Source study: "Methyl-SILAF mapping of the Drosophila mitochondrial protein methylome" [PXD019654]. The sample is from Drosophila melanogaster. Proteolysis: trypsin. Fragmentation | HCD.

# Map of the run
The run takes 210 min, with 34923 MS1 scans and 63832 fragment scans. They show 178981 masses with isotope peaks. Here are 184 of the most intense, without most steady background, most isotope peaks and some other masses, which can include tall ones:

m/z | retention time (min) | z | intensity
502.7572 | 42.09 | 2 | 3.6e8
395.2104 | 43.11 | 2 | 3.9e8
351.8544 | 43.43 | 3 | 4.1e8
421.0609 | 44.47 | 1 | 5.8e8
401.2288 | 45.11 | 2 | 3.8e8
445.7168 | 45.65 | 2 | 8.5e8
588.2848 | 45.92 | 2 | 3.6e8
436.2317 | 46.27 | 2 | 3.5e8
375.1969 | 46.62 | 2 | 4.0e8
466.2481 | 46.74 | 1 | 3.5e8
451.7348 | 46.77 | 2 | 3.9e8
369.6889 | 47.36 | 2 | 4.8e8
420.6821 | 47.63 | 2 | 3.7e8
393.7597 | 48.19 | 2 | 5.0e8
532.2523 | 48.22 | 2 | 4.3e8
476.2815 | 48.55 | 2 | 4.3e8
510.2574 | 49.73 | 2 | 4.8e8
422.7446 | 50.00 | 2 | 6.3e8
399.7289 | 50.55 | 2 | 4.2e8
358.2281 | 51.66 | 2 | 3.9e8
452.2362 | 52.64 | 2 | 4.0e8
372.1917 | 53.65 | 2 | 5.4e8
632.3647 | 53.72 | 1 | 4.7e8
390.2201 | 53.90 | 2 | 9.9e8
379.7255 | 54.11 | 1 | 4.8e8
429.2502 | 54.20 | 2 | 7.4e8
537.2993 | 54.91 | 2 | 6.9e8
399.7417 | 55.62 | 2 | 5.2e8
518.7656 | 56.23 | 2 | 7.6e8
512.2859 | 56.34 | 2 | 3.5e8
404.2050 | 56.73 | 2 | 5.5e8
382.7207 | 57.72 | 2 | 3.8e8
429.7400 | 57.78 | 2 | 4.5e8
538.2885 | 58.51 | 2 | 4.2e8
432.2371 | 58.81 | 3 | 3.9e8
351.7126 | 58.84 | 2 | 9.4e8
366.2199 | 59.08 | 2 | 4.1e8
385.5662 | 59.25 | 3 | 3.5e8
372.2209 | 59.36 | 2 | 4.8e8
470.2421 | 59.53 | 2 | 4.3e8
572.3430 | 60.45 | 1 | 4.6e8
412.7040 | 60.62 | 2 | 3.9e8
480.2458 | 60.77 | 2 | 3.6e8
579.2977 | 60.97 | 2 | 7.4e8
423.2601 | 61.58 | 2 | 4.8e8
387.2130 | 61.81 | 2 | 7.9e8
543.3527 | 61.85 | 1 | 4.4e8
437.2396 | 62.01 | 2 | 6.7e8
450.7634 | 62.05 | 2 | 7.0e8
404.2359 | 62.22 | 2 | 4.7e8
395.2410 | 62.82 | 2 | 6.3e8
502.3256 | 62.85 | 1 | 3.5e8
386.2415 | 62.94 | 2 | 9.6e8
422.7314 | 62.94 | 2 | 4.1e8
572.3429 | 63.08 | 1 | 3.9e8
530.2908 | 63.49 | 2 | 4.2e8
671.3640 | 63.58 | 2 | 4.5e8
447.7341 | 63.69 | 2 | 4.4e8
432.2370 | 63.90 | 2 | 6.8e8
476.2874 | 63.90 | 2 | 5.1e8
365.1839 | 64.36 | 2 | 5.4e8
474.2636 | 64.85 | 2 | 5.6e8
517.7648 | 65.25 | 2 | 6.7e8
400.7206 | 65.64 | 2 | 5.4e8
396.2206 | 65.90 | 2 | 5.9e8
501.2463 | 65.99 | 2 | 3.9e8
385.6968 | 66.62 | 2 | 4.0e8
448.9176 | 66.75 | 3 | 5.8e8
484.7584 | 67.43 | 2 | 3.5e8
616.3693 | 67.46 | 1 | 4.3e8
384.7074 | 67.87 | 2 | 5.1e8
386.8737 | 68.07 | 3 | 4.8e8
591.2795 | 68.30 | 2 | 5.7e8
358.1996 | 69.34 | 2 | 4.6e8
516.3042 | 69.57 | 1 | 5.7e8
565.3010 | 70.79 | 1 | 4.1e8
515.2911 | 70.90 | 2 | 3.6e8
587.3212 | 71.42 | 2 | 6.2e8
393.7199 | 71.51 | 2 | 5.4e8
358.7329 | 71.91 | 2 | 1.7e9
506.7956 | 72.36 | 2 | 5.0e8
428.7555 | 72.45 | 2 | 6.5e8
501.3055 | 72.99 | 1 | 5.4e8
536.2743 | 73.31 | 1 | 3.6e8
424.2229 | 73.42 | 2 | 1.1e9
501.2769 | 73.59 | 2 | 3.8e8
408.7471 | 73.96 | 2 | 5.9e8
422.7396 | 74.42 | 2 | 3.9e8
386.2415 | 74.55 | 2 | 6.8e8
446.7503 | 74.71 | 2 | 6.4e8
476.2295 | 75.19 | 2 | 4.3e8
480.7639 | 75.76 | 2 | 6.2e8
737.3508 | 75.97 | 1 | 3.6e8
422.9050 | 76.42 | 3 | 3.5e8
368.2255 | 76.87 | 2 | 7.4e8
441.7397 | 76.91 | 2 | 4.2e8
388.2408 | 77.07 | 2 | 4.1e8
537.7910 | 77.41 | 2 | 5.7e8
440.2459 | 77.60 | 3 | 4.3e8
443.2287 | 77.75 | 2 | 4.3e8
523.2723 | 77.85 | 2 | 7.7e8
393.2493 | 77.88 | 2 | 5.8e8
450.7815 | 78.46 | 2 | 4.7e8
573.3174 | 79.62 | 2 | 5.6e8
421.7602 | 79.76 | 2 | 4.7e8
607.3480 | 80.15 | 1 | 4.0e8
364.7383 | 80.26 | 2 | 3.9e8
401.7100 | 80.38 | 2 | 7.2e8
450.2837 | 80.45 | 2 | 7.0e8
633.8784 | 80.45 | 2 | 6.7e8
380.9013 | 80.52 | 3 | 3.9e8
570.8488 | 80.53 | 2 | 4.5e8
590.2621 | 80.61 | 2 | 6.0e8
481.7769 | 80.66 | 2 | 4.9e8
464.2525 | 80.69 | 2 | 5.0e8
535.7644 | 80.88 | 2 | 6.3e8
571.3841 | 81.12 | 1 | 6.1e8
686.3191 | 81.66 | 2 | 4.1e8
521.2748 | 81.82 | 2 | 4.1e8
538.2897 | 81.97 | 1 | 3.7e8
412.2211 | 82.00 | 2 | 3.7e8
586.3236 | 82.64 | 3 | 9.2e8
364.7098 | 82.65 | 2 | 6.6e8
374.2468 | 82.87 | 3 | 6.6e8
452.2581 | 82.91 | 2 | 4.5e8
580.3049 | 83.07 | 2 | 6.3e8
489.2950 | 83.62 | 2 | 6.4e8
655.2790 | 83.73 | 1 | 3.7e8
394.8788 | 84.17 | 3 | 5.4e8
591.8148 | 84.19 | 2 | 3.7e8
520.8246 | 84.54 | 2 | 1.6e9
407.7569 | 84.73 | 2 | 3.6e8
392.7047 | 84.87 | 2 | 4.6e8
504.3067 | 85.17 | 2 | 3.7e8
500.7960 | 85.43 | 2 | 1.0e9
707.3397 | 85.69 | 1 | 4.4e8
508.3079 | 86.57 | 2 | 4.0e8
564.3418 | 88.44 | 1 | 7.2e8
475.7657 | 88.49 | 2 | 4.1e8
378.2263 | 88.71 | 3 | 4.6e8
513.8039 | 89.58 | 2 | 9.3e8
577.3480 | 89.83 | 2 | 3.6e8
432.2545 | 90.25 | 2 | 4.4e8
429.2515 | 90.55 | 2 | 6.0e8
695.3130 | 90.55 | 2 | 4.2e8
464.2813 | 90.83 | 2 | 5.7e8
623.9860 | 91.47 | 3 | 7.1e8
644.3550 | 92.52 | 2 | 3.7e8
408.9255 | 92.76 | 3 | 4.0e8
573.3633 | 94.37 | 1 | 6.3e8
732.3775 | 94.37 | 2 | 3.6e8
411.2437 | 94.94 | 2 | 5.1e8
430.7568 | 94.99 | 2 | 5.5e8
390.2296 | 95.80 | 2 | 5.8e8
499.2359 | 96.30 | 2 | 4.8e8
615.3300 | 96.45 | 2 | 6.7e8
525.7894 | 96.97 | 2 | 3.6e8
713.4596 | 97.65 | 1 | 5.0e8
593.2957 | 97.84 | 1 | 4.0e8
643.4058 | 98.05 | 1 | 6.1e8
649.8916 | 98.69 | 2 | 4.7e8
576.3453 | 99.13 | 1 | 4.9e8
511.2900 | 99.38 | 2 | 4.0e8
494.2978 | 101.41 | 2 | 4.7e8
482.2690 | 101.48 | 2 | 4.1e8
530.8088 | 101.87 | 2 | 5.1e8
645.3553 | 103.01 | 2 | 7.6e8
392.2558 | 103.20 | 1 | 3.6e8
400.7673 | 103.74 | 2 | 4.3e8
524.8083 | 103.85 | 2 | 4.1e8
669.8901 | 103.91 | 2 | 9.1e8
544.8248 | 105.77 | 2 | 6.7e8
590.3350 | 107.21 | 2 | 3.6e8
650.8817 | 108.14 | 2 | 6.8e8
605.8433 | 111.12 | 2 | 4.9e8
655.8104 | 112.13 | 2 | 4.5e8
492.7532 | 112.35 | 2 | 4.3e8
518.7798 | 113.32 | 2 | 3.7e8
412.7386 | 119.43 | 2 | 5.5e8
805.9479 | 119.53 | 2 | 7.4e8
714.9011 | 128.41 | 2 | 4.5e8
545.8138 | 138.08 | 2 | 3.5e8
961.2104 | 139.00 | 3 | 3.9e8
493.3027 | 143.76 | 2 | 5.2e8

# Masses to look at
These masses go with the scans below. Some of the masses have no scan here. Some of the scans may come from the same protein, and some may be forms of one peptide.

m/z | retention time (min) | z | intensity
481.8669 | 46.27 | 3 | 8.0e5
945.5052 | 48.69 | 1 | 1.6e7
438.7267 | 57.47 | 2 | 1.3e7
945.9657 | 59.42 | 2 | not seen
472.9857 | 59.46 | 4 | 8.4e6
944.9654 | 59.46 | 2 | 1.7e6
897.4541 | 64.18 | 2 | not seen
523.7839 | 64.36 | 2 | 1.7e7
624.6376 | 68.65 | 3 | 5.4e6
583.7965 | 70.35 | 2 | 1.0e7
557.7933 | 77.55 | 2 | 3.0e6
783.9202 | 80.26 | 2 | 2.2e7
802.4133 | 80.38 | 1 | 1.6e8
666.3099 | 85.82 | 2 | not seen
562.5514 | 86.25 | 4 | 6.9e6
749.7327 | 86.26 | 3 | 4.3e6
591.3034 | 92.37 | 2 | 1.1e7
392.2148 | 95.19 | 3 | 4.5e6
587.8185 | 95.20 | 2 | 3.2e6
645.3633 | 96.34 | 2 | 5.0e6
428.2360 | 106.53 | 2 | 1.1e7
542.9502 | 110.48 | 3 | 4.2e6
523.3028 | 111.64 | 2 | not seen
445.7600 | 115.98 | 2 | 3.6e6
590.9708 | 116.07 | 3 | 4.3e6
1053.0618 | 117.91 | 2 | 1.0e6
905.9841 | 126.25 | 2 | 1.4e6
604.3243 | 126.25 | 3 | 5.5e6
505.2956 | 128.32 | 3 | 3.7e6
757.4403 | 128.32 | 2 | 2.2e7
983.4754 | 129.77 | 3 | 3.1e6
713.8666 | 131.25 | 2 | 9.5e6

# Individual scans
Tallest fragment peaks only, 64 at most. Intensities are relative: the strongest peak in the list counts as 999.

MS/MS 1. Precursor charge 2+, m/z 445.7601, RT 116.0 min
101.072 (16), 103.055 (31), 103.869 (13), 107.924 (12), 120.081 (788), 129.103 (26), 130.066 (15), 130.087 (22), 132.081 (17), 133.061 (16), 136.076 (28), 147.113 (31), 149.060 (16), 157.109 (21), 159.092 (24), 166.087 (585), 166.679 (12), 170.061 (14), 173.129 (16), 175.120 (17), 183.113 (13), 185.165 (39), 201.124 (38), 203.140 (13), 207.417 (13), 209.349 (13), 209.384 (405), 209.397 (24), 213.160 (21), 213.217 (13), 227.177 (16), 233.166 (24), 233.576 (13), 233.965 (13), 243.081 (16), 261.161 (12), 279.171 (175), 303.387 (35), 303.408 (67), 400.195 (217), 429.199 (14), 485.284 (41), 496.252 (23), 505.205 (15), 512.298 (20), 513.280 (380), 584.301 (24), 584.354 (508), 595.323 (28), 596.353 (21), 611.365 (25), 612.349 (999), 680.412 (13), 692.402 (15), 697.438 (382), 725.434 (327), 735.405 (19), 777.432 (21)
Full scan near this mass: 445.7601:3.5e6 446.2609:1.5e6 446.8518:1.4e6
Marked peaks:
166.087  y1
279.171  y2
400.195  b3
513.280  b4
612.349  b5
725.434  b6
261.161  y2-H2O
496.252  b4-NH3
595.323  b5-NH3
485.284  a4
584.354  a5
697.438  a6
185.165  int. LV-CO
213.160  int. LV
120.081  imm. F
Possible sequences:
1. RNELVLF (90%)

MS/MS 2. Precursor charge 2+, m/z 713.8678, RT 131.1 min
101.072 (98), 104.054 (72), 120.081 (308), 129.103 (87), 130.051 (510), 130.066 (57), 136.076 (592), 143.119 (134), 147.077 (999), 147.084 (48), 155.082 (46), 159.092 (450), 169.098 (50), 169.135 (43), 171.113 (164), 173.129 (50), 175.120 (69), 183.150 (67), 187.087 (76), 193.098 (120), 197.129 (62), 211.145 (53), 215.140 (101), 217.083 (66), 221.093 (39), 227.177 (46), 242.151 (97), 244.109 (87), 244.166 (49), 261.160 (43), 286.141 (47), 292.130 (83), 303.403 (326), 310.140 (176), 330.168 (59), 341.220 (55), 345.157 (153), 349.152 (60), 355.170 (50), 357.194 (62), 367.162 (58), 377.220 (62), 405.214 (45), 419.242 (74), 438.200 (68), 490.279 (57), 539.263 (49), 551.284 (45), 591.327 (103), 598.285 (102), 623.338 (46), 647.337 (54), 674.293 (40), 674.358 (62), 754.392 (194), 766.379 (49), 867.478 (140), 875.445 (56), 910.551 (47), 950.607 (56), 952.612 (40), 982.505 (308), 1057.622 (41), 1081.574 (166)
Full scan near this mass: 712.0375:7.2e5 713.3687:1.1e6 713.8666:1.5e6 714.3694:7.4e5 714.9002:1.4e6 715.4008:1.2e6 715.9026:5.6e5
Marked peaks:
175.120  y1
419.242  y3
490.279  y4
591.327  y5
754.392  y6
867.478  y7
982.505  y8
1081.574  y9
345.157  b3
120.081  imm. F
136.076  imm. Y
159.092  imm. W
Possible sequences:
1. TGWVDLYTAPFR as its M+1 isotope (99%)

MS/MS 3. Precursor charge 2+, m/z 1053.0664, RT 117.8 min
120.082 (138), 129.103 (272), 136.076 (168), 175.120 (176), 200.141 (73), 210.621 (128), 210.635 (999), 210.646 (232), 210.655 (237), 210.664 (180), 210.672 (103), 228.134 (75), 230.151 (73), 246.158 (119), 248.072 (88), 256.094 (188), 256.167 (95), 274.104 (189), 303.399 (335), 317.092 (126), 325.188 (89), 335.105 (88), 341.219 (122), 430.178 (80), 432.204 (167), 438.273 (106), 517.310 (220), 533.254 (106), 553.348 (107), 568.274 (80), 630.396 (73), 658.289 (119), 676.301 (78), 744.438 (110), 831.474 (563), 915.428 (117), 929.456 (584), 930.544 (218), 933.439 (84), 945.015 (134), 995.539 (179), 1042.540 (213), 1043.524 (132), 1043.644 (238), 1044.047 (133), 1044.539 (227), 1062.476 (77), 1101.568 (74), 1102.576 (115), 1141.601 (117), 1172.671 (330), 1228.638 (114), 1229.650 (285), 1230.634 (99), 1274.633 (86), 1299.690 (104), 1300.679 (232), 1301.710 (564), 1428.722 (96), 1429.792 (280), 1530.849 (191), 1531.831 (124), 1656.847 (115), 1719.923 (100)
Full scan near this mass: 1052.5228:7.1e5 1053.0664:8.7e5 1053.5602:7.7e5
Marked peaks:
175.120  y1
246.158  y2
517.310  y5
630.396  y6
744.438  y7
831.474  y8
930.544  y9
1172.671  y11
1301.710  y12
1429.792  y13
1530.849  y14
945.015  y18^2+
995.539  y19^2+
274.104  b3
676.301  b7
933.439  b9
1062.476  b10
1274.633  b12
256.094  b3-H2O
658.289  b7-H2O
915.428  b9-H2O
1044.047  precursor-H2O^2+
1044.539  precursor-NH3^2+
228.134  int. GIG
Possible sequences:
1. DTGIGMTKEELVSNLGTIAR (90%)

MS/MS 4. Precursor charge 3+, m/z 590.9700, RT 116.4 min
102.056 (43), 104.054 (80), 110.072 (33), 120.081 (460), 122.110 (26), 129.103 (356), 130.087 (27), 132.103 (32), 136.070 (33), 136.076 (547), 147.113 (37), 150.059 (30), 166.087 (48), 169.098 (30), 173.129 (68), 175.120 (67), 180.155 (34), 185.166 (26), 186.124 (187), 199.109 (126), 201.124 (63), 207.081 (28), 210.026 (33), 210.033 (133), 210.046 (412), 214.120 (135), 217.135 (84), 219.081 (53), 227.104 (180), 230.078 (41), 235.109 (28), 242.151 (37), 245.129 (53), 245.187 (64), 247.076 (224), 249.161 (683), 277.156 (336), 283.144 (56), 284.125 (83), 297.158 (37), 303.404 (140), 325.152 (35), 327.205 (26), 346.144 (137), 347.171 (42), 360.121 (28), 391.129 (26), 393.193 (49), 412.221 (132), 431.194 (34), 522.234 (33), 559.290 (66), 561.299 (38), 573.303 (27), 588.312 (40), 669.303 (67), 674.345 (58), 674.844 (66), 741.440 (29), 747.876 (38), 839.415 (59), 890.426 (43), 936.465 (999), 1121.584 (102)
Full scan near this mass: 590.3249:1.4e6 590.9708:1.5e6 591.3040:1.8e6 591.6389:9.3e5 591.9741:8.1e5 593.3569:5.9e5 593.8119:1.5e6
Marked peaks:
175.120  y1
393.193  y3
522.234  y4
669.303  y5
839.415  y7
936.465  y8
1121.584  y10
561.299  y10^2+
674.345  y12^2+
747.876  y13^2+
277.156  b2
245.129  y2-NH3
249.161  a2
186.124  int. GK
199.109  int. PE-CO
219.081  int. MS
227.104  int. PE
284.125  int. PEG
412.221  int. PEGK
431.194  int. FPEG
102.056  imm. E
104.054  imm. M
120.081  imm. F
136.076  imm. Y
674.844  y12^2+ 13C
Possible sequences:
1. LYFPEGKPGLFEMSR (99%)

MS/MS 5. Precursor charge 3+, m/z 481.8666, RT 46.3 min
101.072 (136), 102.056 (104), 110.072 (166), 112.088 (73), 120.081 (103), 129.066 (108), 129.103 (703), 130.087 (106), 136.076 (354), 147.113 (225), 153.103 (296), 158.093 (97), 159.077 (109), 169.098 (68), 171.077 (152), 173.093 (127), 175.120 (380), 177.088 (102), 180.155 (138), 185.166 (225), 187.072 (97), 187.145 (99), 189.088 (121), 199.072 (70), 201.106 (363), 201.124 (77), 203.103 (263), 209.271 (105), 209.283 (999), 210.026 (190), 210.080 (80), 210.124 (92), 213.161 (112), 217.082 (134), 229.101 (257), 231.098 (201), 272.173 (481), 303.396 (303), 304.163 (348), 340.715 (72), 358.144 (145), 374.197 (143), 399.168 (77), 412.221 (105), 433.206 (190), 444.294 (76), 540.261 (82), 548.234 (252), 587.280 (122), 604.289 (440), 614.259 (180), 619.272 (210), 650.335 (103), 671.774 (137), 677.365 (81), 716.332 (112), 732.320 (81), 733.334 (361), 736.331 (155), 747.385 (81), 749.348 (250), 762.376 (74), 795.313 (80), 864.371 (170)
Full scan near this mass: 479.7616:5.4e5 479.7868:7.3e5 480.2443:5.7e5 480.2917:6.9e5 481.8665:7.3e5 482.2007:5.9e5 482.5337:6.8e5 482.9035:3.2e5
Marked peaks:
175.120  y1
304.163  y2
433.206  y3
548.234  y4
619.272  y5
614.259  y9^2+
671.774  y10^2+
217.082  b2
158.093  y1-NH3
199.072  b2-H2O
189.088  a2
102.056  imm. E
112.088  imm. R-NH3
136.076  imm. Y
Possible sequences:
1. TDC(cam)REYADEER (99%)

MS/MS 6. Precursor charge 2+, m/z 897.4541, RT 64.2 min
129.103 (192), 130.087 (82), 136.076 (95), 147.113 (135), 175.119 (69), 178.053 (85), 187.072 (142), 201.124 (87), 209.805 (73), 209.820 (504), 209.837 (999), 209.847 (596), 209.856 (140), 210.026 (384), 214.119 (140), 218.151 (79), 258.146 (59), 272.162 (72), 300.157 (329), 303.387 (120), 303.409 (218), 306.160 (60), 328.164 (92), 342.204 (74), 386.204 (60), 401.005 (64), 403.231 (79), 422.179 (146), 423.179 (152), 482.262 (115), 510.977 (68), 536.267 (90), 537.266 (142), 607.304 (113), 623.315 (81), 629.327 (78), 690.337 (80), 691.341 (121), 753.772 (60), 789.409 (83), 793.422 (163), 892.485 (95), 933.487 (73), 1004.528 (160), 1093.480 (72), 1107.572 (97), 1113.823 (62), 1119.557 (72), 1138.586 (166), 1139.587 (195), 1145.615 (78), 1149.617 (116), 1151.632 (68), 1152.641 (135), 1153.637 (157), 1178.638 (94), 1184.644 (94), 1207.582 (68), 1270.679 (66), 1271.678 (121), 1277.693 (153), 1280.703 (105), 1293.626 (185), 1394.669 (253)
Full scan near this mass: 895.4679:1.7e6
Marked peaks:
147.113  y1
218.151  y2
933.487  y8
1004.528  y9
1119.557  y10
1293.626  y12
1394.669  y13
187.072  b2
300.157  b3
129.103  y1-H2O
130.087  y1-NH3
201.124  y2-NH3
482.262  b5-H2O
272.162  a3
Possible sequences:
1. EGIVTSSDASEKEEIAK as its M+1 isotope (99%)

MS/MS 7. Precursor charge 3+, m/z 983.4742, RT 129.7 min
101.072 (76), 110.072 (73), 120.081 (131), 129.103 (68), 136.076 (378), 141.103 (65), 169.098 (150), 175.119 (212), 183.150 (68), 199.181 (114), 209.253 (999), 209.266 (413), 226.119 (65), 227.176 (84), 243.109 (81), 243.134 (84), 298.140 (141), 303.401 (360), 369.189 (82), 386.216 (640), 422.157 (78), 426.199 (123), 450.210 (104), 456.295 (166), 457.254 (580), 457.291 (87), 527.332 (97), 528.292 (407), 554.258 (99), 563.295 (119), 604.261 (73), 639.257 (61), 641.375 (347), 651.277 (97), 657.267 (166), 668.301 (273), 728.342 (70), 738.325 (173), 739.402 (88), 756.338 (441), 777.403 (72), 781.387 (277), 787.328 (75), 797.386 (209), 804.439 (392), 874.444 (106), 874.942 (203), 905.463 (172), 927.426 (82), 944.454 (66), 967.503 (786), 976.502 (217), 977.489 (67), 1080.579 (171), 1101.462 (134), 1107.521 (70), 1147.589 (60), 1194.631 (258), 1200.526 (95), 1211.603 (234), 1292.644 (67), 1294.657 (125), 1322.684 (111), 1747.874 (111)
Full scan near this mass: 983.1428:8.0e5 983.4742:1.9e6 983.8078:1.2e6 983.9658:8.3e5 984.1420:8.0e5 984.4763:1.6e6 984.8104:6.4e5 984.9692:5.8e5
Marked peaks:
175.119  y1
386.216  y3
457.254  y4
528.292  y5
641.375  y6
804.439  y7
967.503  y8
1080.579  y9
1194.631  y10
1322.684  y11
1747.874  y15
874.444  y15^2+
1101.462  b9
1200.526  b10
369.189  y3-NH3
781.387  y13-H2O^2+
141.103  int. PA-CO
169.098  int. PA
243.109  int. QN
243.134  int. LE
298.140  int. PAE
422.157  int. EEY
426.199  int. PAEQ
554.258  int. PAEQQ
668.301  int. PAEQQN
101.072  imm. Q
136.076  imm. Y
874.942  y15^2+ 13C
Possible sequences:
1. MSLEEYYNAVPAEQQNIYYLAAPNR as its M+1 isotope (99%)

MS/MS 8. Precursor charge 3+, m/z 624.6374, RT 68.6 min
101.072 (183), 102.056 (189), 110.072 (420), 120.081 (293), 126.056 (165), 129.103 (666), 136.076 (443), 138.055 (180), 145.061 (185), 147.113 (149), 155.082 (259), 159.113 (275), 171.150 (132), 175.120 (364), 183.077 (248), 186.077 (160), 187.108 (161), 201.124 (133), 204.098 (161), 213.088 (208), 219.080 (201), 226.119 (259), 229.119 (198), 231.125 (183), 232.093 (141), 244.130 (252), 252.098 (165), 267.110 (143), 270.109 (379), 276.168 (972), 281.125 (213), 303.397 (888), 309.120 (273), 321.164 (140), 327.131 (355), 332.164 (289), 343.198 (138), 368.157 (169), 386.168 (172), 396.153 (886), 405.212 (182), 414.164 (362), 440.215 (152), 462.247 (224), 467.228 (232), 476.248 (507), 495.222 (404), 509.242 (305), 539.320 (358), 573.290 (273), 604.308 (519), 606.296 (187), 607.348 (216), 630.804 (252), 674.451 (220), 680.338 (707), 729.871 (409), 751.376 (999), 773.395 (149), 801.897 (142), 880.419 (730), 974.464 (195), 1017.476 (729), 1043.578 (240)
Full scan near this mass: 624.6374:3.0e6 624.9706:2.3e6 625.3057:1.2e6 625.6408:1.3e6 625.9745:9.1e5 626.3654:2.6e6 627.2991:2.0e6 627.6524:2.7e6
Marked peaks:
175.120  y1
276.168  y2
405.212  y3
476.248  y4
604.308  y5
751.376  y6
880.419  y7
1017.476  y8
509.242  y8^2+
573.290  y9^2+
630.804  y10^2+
680.338  y11^2+
729.871  y12^2+
773.395  y13^2+
801.897  y14^2+
183.077  b2
270.109  b3
327.131  b4
414.164  b5
252.098  b3-H2O
309.120  b4-H2O
396.153  b5-H2O
495.222  b6-H2O
974.464  b10-H2O
155.082  a2
386.168  a5
145.061  int. SG
159.113  int. SV-CO
187.108  int. SV
232.093  int. SGS
244.130  int. DK
267.110  int. HE
343.198  int. VDK
101.072  imm. Q
102.056  imm. E
110.072  imm. H
120.081  imm. F
Possible sequences:
1. (pyro)-QASGSVVDKHEFQAETR (99%)

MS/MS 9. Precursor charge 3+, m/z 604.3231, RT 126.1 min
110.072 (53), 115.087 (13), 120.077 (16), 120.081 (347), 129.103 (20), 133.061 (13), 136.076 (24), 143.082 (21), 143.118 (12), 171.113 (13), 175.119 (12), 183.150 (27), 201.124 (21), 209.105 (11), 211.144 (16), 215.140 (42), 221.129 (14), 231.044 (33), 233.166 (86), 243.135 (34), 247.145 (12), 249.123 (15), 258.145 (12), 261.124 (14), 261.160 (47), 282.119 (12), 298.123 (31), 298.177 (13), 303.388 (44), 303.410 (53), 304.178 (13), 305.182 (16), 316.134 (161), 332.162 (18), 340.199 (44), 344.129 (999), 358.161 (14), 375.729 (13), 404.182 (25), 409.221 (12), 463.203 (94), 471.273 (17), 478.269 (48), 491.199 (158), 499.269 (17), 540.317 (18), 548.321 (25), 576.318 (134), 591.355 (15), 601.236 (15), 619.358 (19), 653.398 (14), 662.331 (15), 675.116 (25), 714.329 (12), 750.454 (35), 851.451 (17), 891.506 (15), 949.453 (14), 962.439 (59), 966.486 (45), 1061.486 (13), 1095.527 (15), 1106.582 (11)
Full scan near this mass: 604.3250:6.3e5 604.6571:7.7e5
Marked peaks:
340.199  y3
540.317  y5
653.398  y6
750.454  y7
375.729  y7^2+
249.123  b2
499.269  b4
662.331  b5
962.439  b8
221.129  a2
471.273  a4
298.177  int. PLS
409.221  int. SIHA
548.321  int. PLSIH
619.358  int. PLSIHA
110.072  imm. H
120.081  imm. F
136.076  imm. Y
Possible sequences:
1. FTLHYNADVPLSIHAL (95%)

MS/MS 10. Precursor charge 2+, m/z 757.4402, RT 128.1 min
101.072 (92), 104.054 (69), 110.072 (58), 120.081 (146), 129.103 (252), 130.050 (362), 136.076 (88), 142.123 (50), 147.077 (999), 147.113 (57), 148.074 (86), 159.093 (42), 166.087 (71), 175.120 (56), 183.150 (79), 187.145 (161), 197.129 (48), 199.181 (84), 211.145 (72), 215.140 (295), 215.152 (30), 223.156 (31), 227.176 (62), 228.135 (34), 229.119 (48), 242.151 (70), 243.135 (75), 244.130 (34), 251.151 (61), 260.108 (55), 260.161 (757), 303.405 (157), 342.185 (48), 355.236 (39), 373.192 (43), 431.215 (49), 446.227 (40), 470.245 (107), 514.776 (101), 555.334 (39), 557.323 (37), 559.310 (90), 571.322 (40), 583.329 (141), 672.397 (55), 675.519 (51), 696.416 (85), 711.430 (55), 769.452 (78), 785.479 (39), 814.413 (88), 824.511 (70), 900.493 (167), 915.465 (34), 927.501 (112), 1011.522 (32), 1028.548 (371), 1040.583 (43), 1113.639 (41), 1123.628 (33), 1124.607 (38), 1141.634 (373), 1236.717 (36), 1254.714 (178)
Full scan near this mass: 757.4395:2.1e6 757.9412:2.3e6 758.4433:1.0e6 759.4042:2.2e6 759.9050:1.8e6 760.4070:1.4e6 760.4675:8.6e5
Marked peaks:
147.077  y1
260.161  y2
215.140  b2
431.215  b4
559.310  b5
769.452  b7
900.493  b8
1028.548  b9
514.776  b9^2+
1141.634  b10
571.322  b10^2+
1254.714  b11
130.050  y1-NH3
242.151  y2-H2O
243.135  y2-NH3
355.236  y3-H2O
197.129  b2-H2O
1011.522  b9-NH3
1123.628  b10-H2O
1124.607  b10-NH3
1236.717  b11-H2O
187.145  a2
1113.639  a10
183.150  int. PL-CO
199.181  int. LI-CO
211.145  int. PL
227.176  int. LI
244.130  int. DK
260.108  int. MQ
342.185  int. PLM
373.192  int. LMQ
446.227  int. TTDK
470.245  int. PLMQ
583.329  int. PLMQL
696.416  int. PLMQLI
101.072  imm. Q
104.054  imm. M
Possible sequences:
1. ITTDKPLMQLIIQ (99%)

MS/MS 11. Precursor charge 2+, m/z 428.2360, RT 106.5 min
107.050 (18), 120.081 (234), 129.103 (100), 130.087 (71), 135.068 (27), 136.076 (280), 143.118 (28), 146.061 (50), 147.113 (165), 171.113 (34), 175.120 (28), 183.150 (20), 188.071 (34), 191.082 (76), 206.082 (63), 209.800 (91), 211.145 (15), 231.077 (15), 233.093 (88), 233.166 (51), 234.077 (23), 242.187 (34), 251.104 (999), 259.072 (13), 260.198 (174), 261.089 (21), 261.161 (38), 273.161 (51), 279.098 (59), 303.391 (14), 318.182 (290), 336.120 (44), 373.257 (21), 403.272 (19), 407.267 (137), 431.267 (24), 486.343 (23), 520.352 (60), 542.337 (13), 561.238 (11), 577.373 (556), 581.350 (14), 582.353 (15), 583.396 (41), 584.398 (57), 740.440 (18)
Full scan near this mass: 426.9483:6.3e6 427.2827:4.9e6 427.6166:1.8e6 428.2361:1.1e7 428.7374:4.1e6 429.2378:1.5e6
Marked peaks:
147.113  y1
260.198  y2
407.267  y3
520.352  y4
577.373  y5
740.440  y6
279.098  b2
336.120  b3
129.103  y1-H2O
130.087  y1-NH3
242.187  y2-H2O
261.089  b2-H2O
251.104  a2
143.118  int. GL-CO
171.113  int. GL
233.166  int. LF-CO
261.161  int. LF
318.182  int. GLF
431.267  int. GLFL
120.081  imm. F
136.076  imm. Y
Possible sequences:
1. DYGLFLK (99%)

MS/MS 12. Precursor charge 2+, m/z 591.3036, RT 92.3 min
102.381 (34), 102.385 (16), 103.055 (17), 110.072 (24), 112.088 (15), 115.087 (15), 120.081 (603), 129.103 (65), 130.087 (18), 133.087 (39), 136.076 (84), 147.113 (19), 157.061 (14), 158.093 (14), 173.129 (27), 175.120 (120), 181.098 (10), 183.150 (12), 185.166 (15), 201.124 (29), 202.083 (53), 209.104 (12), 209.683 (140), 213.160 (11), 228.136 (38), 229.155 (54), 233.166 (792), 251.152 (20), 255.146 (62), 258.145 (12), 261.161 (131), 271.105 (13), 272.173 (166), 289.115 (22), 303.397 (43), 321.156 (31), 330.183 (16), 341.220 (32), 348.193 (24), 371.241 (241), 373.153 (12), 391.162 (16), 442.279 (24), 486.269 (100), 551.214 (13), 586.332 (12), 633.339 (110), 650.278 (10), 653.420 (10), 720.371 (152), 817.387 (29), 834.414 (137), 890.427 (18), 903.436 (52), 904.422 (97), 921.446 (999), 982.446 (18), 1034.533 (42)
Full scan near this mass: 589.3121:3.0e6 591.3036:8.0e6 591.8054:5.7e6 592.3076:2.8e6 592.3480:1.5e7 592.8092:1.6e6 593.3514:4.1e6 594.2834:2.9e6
Marked peaks:
175.120  y1
272.173  y2
371.241  y3
486.269  y4
633.339  y5
720.371  y6
834.414  y7
921.446  y8
1034.533  y9
261.161  b2
348.193  b3
158.093  y1-NH3
255.146  y2-NH3
817.387  y7-NH3
903.436  y8-H2O
904.422  y8-NH3
330.183  b3-H2O
233.166  a2
173.129  int. IS-CO
201.124  int. IS
202.083  int. SN
271.105  int. SNS-H2O
289.115  int. SNS
112.088  imm. R-NH3
120.081  imm. F
Possible sequences:
1. FISNSFDVPR (99%)

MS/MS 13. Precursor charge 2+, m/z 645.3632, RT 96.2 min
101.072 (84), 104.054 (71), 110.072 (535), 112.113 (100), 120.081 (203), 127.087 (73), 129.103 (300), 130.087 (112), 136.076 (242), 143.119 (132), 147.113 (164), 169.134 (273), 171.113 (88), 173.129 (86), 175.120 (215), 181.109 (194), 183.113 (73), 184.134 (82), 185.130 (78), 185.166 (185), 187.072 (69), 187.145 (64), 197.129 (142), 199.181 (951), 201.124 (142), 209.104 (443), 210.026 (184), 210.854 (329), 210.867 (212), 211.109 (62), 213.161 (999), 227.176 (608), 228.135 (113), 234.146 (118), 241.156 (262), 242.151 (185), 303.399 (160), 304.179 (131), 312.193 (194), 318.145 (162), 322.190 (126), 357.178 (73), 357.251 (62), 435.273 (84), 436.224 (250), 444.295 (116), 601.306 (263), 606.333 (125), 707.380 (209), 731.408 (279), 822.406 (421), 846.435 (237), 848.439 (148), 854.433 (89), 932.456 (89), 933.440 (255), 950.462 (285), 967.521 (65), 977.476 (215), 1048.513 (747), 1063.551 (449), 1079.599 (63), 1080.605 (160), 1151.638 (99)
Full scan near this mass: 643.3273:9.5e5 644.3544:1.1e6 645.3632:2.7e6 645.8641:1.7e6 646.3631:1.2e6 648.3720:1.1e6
Marked peaks:
147.113  y1
436.224  y4
606.333  y6
707.380  y7
822.406  y8
950.462  y9
1063.551  y10
227.176  b2
129.103  y1-H2O
130.087  y1-NH3
932.456  y9-H2O
933.440  y9-NH3
199.181  a2
228.135  int. GIG
357.178  int. IQD
101.072  imm. Q
104.054  imm. M
Possible sequences:
1. LIIQDTGIGMTK (99%)

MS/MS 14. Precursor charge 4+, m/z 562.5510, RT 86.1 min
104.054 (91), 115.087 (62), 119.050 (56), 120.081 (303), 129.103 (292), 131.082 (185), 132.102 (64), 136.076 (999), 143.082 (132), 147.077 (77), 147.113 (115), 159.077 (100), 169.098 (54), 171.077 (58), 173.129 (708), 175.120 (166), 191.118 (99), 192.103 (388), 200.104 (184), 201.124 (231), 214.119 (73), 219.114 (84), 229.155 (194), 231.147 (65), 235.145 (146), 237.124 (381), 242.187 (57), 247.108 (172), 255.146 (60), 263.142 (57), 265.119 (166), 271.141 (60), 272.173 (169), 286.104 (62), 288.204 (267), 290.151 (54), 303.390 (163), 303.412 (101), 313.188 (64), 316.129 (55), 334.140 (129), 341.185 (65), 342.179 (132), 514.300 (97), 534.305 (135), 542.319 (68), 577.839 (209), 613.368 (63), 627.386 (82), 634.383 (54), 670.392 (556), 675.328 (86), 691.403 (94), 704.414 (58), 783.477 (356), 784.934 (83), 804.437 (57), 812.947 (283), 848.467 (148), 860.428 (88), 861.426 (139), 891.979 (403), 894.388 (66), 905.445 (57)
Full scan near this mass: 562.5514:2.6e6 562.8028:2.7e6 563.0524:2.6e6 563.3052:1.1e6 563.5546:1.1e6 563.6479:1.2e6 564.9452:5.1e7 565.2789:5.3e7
Marked peaks:
175.120  y1
288.204  y2
627.386  y5
542.319  y9^2+
577.839  y10^2+
634.383  y11^2+
691.403  y12^2+
812.947  y15^2+
848.467  y16^2+
891.979  y17^2+
265.119  b2
804.437  y15-NH3^2+
247.108  b2-H2O
334.140  b3-H2O
237.124  a2
136.076  imm. Y
Possible sequences:
1. YTSLSAGGENLAGKDRPLEIR (99%)

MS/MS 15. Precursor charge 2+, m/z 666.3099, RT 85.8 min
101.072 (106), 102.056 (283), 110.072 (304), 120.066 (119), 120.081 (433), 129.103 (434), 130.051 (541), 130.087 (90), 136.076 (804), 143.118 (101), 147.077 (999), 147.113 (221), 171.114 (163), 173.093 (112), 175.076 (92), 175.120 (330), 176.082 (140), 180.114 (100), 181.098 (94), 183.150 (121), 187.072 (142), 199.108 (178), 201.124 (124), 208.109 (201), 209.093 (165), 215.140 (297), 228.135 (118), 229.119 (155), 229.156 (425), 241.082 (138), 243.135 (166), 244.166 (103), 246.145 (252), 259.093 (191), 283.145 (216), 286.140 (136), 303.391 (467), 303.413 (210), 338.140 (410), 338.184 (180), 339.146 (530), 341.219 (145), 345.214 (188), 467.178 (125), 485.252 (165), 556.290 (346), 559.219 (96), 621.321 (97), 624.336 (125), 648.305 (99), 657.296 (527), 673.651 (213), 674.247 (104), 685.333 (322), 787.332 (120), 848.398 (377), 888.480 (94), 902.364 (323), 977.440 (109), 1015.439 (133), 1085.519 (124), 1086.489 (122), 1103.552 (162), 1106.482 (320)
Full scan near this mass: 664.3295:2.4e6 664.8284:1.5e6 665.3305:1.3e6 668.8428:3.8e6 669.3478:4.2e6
Marked peaks:
175.120  y1
338.184  y2
485.252  y3
556.290  y4
685.333  y5
848.398  y6
977.440  y7
1106.482  y8
208.109  b2-H2O
209.093  b2-NH3
338.140  b3-NH3
467.178  b4-NH3
101.072  a1
657.296  precursor-H2O^2+
102.056  imm. E
120.081  imm. F
136.076  imm. Y
Possible sequences:
1. QPEEYEAFYR (90%)

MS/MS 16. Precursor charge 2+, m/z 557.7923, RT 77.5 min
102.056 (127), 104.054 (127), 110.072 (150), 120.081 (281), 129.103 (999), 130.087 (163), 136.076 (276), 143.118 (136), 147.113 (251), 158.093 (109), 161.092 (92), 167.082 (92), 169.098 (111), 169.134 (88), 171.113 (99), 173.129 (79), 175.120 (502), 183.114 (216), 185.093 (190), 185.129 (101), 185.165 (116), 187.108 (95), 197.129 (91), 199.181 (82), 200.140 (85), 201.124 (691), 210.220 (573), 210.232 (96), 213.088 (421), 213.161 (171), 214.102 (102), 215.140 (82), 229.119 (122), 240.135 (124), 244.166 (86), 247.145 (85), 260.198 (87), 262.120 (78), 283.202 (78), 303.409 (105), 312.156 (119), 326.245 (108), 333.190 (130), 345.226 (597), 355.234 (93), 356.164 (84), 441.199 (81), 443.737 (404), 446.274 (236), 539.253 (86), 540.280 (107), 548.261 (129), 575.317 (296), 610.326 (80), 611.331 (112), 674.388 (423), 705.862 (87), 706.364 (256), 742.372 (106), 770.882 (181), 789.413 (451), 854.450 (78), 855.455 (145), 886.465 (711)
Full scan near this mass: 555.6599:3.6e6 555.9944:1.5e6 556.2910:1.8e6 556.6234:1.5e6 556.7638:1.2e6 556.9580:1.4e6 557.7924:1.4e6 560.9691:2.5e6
Marked peaks:
175.120  y1
333.190  y3
446.274  y4
575.317  y5
674.388  y6
789.413  y7
886.465  y8
443.737  y8^2+
229.119  b2
441.199  b4
158.093  y1-NH3
102.056  a1
201.124  a2
312.156  int. VPD
Possible sequences:
1. EVPDVELGTR (99%)

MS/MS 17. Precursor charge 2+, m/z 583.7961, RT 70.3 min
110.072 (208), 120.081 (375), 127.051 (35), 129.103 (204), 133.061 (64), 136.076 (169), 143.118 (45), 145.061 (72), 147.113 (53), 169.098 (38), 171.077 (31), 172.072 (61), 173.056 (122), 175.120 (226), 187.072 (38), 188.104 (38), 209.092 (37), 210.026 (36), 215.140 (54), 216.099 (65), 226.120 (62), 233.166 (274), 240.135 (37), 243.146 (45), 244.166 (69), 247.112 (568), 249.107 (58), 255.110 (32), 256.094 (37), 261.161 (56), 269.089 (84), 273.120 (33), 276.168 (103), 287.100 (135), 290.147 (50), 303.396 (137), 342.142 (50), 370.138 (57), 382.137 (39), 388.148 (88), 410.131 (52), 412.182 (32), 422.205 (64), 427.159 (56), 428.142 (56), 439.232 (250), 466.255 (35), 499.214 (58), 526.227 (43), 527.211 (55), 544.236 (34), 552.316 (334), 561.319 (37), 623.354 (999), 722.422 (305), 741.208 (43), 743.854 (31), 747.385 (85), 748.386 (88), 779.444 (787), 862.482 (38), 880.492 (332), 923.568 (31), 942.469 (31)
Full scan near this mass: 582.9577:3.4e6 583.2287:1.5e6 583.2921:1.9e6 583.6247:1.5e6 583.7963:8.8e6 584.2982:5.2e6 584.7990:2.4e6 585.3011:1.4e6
Marked peaks:
175.120  y1
276.168  y2
439.232  y3
552.316  y4
623.354  y5
722.422  y6
779.444  y7
880.492  y8
173.056  b2
287.100  b3
388.148  b4
544.236  b6
422.205  y3-NH3
862.482  y8-H2O
269.089  b3-H2O
370.138  b4-H2O
427.159  b5-H2O
428.142  b5-NH3
526.227  b6-H2O
527.211  b6-NH3
145.061  a2
172.072  int. GN
188.104  int. NT-CO
216.099  int. NT
255.110  int. GNT-H2O
273.120  int. GNT
136.076  imm. Y
Possible sequences:
1. DGNTGVALYTR (99%)

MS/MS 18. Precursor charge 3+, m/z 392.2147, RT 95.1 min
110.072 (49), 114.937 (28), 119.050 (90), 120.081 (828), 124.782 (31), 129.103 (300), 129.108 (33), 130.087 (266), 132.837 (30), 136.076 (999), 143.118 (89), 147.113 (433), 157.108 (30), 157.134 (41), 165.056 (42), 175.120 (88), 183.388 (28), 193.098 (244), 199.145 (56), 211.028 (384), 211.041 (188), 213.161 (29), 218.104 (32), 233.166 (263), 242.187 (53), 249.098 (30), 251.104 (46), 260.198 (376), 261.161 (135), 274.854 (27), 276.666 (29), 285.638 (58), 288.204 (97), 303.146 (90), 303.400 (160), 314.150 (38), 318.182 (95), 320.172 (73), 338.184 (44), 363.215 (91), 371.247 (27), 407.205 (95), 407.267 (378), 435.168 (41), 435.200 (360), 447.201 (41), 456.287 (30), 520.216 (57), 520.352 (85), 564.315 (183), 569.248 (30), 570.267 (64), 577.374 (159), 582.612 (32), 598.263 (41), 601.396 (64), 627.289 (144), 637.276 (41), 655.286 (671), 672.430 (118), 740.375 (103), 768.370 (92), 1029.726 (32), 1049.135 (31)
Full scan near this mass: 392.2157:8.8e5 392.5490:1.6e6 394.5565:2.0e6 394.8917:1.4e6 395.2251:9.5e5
Relative to scan 11, the neutral mass is about 319.16 Da heavier. Shared peaks include that scan's y1, y2, y3, y4 and y5. Shifted by that mass: that scan's b2 to 598.263 (b4 here), b3 to 655.286 (b5 here).
Marked peaks:
147.113  y1
260.198  y2
407.267  y3
520.352  y4
577.374  y5
320.172  b2
435.200  b3
218.104  b3^2+
598.263  b4
655.286  b5
768.370  b6
129.103  y1-H2O
130.087  y1-NH3
242.187  y2-H2O
303.146  b2-NH3
637.276  b5-H2O
407.205  a3
570.267  a4
627.289  a5
740.375  a6
233.166  int. LF-CO
261.161  int. LF
318.182  int. GLF
120.081  imm. F
136.076  imm. Y
Possible sequences:
1. YRDYGLFLK (99%)

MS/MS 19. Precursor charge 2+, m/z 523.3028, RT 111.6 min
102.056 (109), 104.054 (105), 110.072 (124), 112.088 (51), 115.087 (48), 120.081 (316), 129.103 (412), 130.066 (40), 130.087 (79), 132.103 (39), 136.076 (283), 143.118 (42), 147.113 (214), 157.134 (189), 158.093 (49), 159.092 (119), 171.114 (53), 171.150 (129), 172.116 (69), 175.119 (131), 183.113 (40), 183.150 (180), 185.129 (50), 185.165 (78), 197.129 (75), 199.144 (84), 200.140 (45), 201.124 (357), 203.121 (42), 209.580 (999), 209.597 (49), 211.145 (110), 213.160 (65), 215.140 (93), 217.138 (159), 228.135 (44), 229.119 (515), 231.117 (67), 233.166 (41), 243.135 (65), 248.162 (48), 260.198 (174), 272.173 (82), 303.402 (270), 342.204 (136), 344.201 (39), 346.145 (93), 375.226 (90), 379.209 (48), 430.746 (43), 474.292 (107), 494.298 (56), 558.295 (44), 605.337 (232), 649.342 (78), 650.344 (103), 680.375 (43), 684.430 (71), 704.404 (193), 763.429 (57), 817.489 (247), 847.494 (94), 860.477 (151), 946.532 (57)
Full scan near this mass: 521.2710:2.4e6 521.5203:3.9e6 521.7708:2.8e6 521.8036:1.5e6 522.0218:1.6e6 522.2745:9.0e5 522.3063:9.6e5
Marked peaks:
147.113  y1
260.198  y2
375.226  y3
474.292  y4
605.337  y5
704.404  y6
817.489  y7
946.532  y8
229.119  b2
342.204  b3
129.103  y1-H2O
130.087  y1-NH3
201.124  a2
344.201  int. LVM
346.145  int. MVD
102.056  imm. E
104.054  imm. M
Possible sequences:
1. VELVMVDLK (99%)

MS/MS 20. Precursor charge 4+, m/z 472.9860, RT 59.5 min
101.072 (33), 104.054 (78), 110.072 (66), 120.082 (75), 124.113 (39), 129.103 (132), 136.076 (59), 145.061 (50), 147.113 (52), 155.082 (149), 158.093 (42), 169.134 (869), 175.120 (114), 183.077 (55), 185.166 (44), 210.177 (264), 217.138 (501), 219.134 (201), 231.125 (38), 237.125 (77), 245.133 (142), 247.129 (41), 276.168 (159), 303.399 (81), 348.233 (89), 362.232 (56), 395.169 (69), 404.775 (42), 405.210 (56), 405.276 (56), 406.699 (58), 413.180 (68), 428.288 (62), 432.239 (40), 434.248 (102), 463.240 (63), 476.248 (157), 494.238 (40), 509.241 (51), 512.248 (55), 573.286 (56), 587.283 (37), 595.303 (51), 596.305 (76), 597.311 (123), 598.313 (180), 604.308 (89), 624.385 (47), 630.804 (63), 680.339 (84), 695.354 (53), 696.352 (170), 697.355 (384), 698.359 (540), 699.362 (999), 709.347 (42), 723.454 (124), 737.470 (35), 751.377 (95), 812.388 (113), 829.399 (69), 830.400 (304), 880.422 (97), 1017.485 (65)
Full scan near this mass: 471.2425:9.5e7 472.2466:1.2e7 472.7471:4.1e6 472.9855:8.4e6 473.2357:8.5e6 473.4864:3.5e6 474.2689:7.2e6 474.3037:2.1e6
Relative to scan 8, this peptide measures about 17.02 Da heavier. The peaks in common include scan 8's y5, y6, y7, y8, y8^2+, y9^2+, y10^2+ and y11^2+.
Marked peaks:
175.120  y1
276.168  y2
405.210  y3
476.248  y4
604.308  y5
751.377  y6
880.422  y7
1017.485  y8
509.241  y8^2+
573.286  y9^2+
630.804  y10^2+
680.339  y11^2+
158.093  y1-NH3
587.283  y5-NH3
183.077  b2-NH3
413.180  b5-H2O
512.248  b6-H2O
101.072  a1
110.072  imm. H
120.082  imm. F
Possible sequences:
1. QASGSVVDKHEFQAETR (99%)

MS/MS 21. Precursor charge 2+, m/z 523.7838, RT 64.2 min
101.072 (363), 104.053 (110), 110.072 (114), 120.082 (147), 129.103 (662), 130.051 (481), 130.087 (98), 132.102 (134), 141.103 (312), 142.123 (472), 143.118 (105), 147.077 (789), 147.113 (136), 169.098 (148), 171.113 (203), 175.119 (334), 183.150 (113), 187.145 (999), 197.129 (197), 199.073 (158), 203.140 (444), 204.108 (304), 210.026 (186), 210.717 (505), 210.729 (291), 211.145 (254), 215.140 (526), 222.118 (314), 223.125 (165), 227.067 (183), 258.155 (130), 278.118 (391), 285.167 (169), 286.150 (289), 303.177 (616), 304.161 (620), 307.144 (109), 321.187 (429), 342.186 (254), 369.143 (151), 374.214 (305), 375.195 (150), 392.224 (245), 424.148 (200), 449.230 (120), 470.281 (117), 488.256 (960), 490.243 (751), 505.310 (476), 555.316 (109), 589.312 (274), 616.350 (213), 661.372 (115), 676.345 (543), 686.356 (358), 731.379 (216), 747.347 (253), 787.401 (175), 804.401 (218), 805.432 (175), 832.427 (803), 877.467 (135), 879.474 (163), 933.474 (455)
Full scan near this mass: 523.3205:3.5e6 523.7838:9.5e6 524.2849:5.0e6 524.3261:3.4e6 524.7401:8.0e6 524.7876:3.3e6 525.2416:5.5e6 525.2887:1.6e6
Marked peaks:
147.077  y1
278.118  y2
488.256  y4
616.350  y5
731.379  y6
832.427  y7
933.474  y8
215.140  b2
130.051  y1-NH3
197.129  b2-H2O
187.145  a2
342.186  int. PLM
470.281  int. KPLM
101.072  imm. Q
104.053  imm. M
Possible sequences:
1. ITTDKPLMQ (99%)

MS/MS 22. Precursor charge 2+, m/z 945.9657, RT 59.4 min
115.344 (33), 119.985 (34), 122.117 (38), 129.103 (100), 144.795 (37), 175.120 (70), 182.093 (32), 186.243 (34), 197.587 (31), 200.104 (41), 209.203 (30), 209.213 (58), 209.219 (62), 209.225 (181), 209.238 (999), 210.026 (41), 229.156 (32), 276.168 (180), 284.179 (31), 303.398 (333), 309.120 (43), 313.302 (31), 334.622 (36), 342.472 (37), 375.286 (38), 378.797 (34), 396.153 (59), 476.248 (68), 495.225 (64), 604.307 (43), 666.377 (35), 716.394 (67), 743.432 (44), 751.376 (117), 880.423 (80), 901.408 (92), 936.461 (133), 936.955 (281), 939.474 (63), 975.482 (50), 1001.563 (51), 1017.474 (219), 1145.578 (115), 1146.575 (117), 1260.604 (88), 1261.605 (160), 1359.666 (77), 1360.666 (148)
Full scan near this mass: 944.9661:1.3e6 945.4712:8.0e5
Marked peaks:
175.120  y1
276.168  y2
476.248  y4
604.307  y5
751.376  y6
880.423  y7
1017.474  y8
1145.578  y9
1260.604  y10
1359.666  y11
200.104  b2
182.093  b2-H2O
936.461  precursor-NH3^2+
936.955  precursor-NH3^2+ 13C
1146.575  y9 13C
1261.605  y10 13C
1360.666  y11 13C
Possible sequences:
1. QASGSVVDKHEFQAETR as its M+2 isotope (99%)

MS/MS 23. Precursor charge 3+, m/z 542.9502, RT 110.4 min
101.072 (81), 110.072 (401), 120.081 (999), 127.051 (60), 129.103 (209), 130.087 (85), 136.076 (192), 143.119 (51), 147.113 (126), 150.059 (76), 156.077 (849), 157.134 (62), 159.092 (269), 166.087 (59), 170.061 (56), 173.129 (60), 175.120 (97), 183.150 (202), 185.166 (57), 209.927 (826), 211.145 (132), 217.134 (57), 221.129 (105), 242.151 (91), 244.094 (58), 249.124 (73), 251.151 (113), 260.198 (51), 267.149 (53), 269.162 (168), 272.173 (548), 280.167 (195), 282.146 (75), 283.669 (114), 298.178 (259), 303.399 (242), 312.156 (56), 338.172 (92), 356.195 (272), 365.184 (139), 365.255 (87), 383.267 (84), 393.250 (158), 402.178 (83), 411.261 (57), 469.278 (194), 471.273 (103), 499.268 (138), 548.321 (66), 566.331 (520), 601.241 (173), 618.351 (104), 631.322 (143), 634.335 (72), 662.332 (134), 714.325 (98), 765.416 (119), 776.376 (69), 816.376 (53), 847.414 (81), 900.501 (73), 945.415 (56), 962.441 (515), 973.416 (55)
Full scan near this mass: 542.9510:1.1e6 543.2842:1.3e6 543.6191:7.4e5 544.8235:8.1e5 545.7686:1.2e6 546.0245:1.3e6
Relative to scan 9, the neutral mass is about 184.12 Da lighter. Shared peaks include that scan's b2, b4, b5 and b8. Moved by the same mass, divided by the ion's charge: scan 9's y3 to 156.077 (y1 here), y5 to 356.195 (y3 here), y6 to 469.278 (y4 here), y7 to 566.331 (y5 here), y7^2+ to 283.669 (y5^2+ here).
Marked peaks:
156.077  y1
269.162  y2
356.195  y3
469.278  y4
566.331  y5
283.669  y5^2+
249.124  b2
499.268  b4
662.332  b5
776.376  b6
847.414  b7
962.441  b8
251.151  y2-H2O
548.321  y5-H2O
945.415  b8-NH3
221.129  a2
471.273  a4
634.335  a5
183.150  int. PL-CO
211.145  int. PL
280.167  int. PLS-H2O
298.178  int. PLS
312.156  int. DVP
411.261  int. PLSI
110.072  imm. H
120.081  imm. F
136.076  imm. Y
Possible sequences:
1. FTLHYNADVPLSIH (99%)

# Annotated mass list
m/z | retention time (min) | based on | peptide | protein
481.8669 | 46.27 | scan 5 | TDC(cam)REYADEER | Trap1
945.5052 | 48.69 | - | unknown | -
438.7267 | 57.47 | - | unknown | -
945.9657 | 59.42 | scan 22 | QASGSVVDKHEFQAETR as its M+2 isotope | Trap1
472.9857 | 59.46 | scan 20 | QASGSVVDKHEFQAETR | Trap1
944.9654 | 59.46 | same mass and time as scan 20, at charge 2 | QASGSVVDKHEFQAETR | Trap1
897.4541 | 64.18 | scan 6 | EGIVTSSDASEKEEIAK as its M+1 isotope | Trap1
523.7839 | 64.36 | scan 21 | ITTDKPLMQ | Trap1
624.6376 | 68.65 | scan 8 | (pyro)-QASGSVVDKHEFQAETR | Trap1
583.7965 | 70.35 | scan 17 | DGNTGVALYTR | Trap1
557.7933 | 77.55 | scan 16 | EVPDVELGTR | Trap1
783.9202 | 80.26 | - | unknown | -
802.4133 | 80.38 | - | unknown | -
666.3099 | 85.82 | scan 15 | QPEEYEAFYR | Trap1
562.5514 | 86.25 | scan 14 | YTSLSAGGENLAGKDRPLEIR | Trap1
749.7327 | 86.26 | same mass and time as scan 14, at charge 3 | YTSLSAGGENLAGKDRPLEIR | Trap1
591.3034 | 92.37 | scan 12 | FISNSFDVPR | Trap1
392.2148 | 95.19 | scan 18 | YRDYGLFLK | Trap1
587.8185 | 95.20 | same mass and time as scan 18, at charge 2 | YRDYGLFLK | Trap1
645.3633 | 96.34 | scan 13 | LIIQDTGIGMTK | Trap1
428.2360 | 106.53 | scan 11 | DYGLFLK | Trap1
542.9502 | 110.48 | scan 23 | FTLHYNADVPLSIH | Trap1
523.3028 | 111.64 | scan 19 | VELVMVDLK | ome
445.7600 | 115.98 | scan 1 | RNELVLF | Trap1
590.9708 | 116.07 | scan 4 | LYFPEGKPGLFEMSR | Trap1
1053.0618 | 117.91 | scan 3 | DTGIGMTKEELVSNLGTIAR | Trap1
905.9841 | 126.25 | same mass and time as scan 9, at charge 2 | FTLHYNADVPLSIHAL | Trap1
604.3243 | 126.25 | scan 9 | FTLHYNADVPLSIHAL | Trap1
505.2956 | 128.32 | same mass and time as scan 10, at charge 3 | ITTDKPLMQLIIQ | Trap1
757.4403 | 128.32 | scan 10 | ITTDKPLMQLIIQ | Trap1
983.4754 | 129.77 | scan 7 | MSLEEYYNAVPAEQQNIYYLAAPNR as its M+1 isotope | Trap1
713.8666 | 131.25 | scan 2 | TGWVDLYTAPFR as its M+1 isotope | ome

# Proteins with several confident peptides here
- Scans 1, 3, 4, 5, 6, 7, 8, 9, 10, 11, 12, 13, 14, 15, 16, 17, 18, 20, 21, 22 and 23: 19 peptides of Heat shock protein 75 kDa, mitochondrial (Trap1, A1Z6L9). These scans cover residues 57-73, 107-160, 231-240, 247-257, 305-356, 421-454, 470-494 and 509-515 of its 691 residues.
- Scans 2 and 19: 2 peptides of Venom dipeptidyl peptidase 4 (ome, A2RVG6). These scans cover residues 529-537 and 606-617 of its 1040 residues.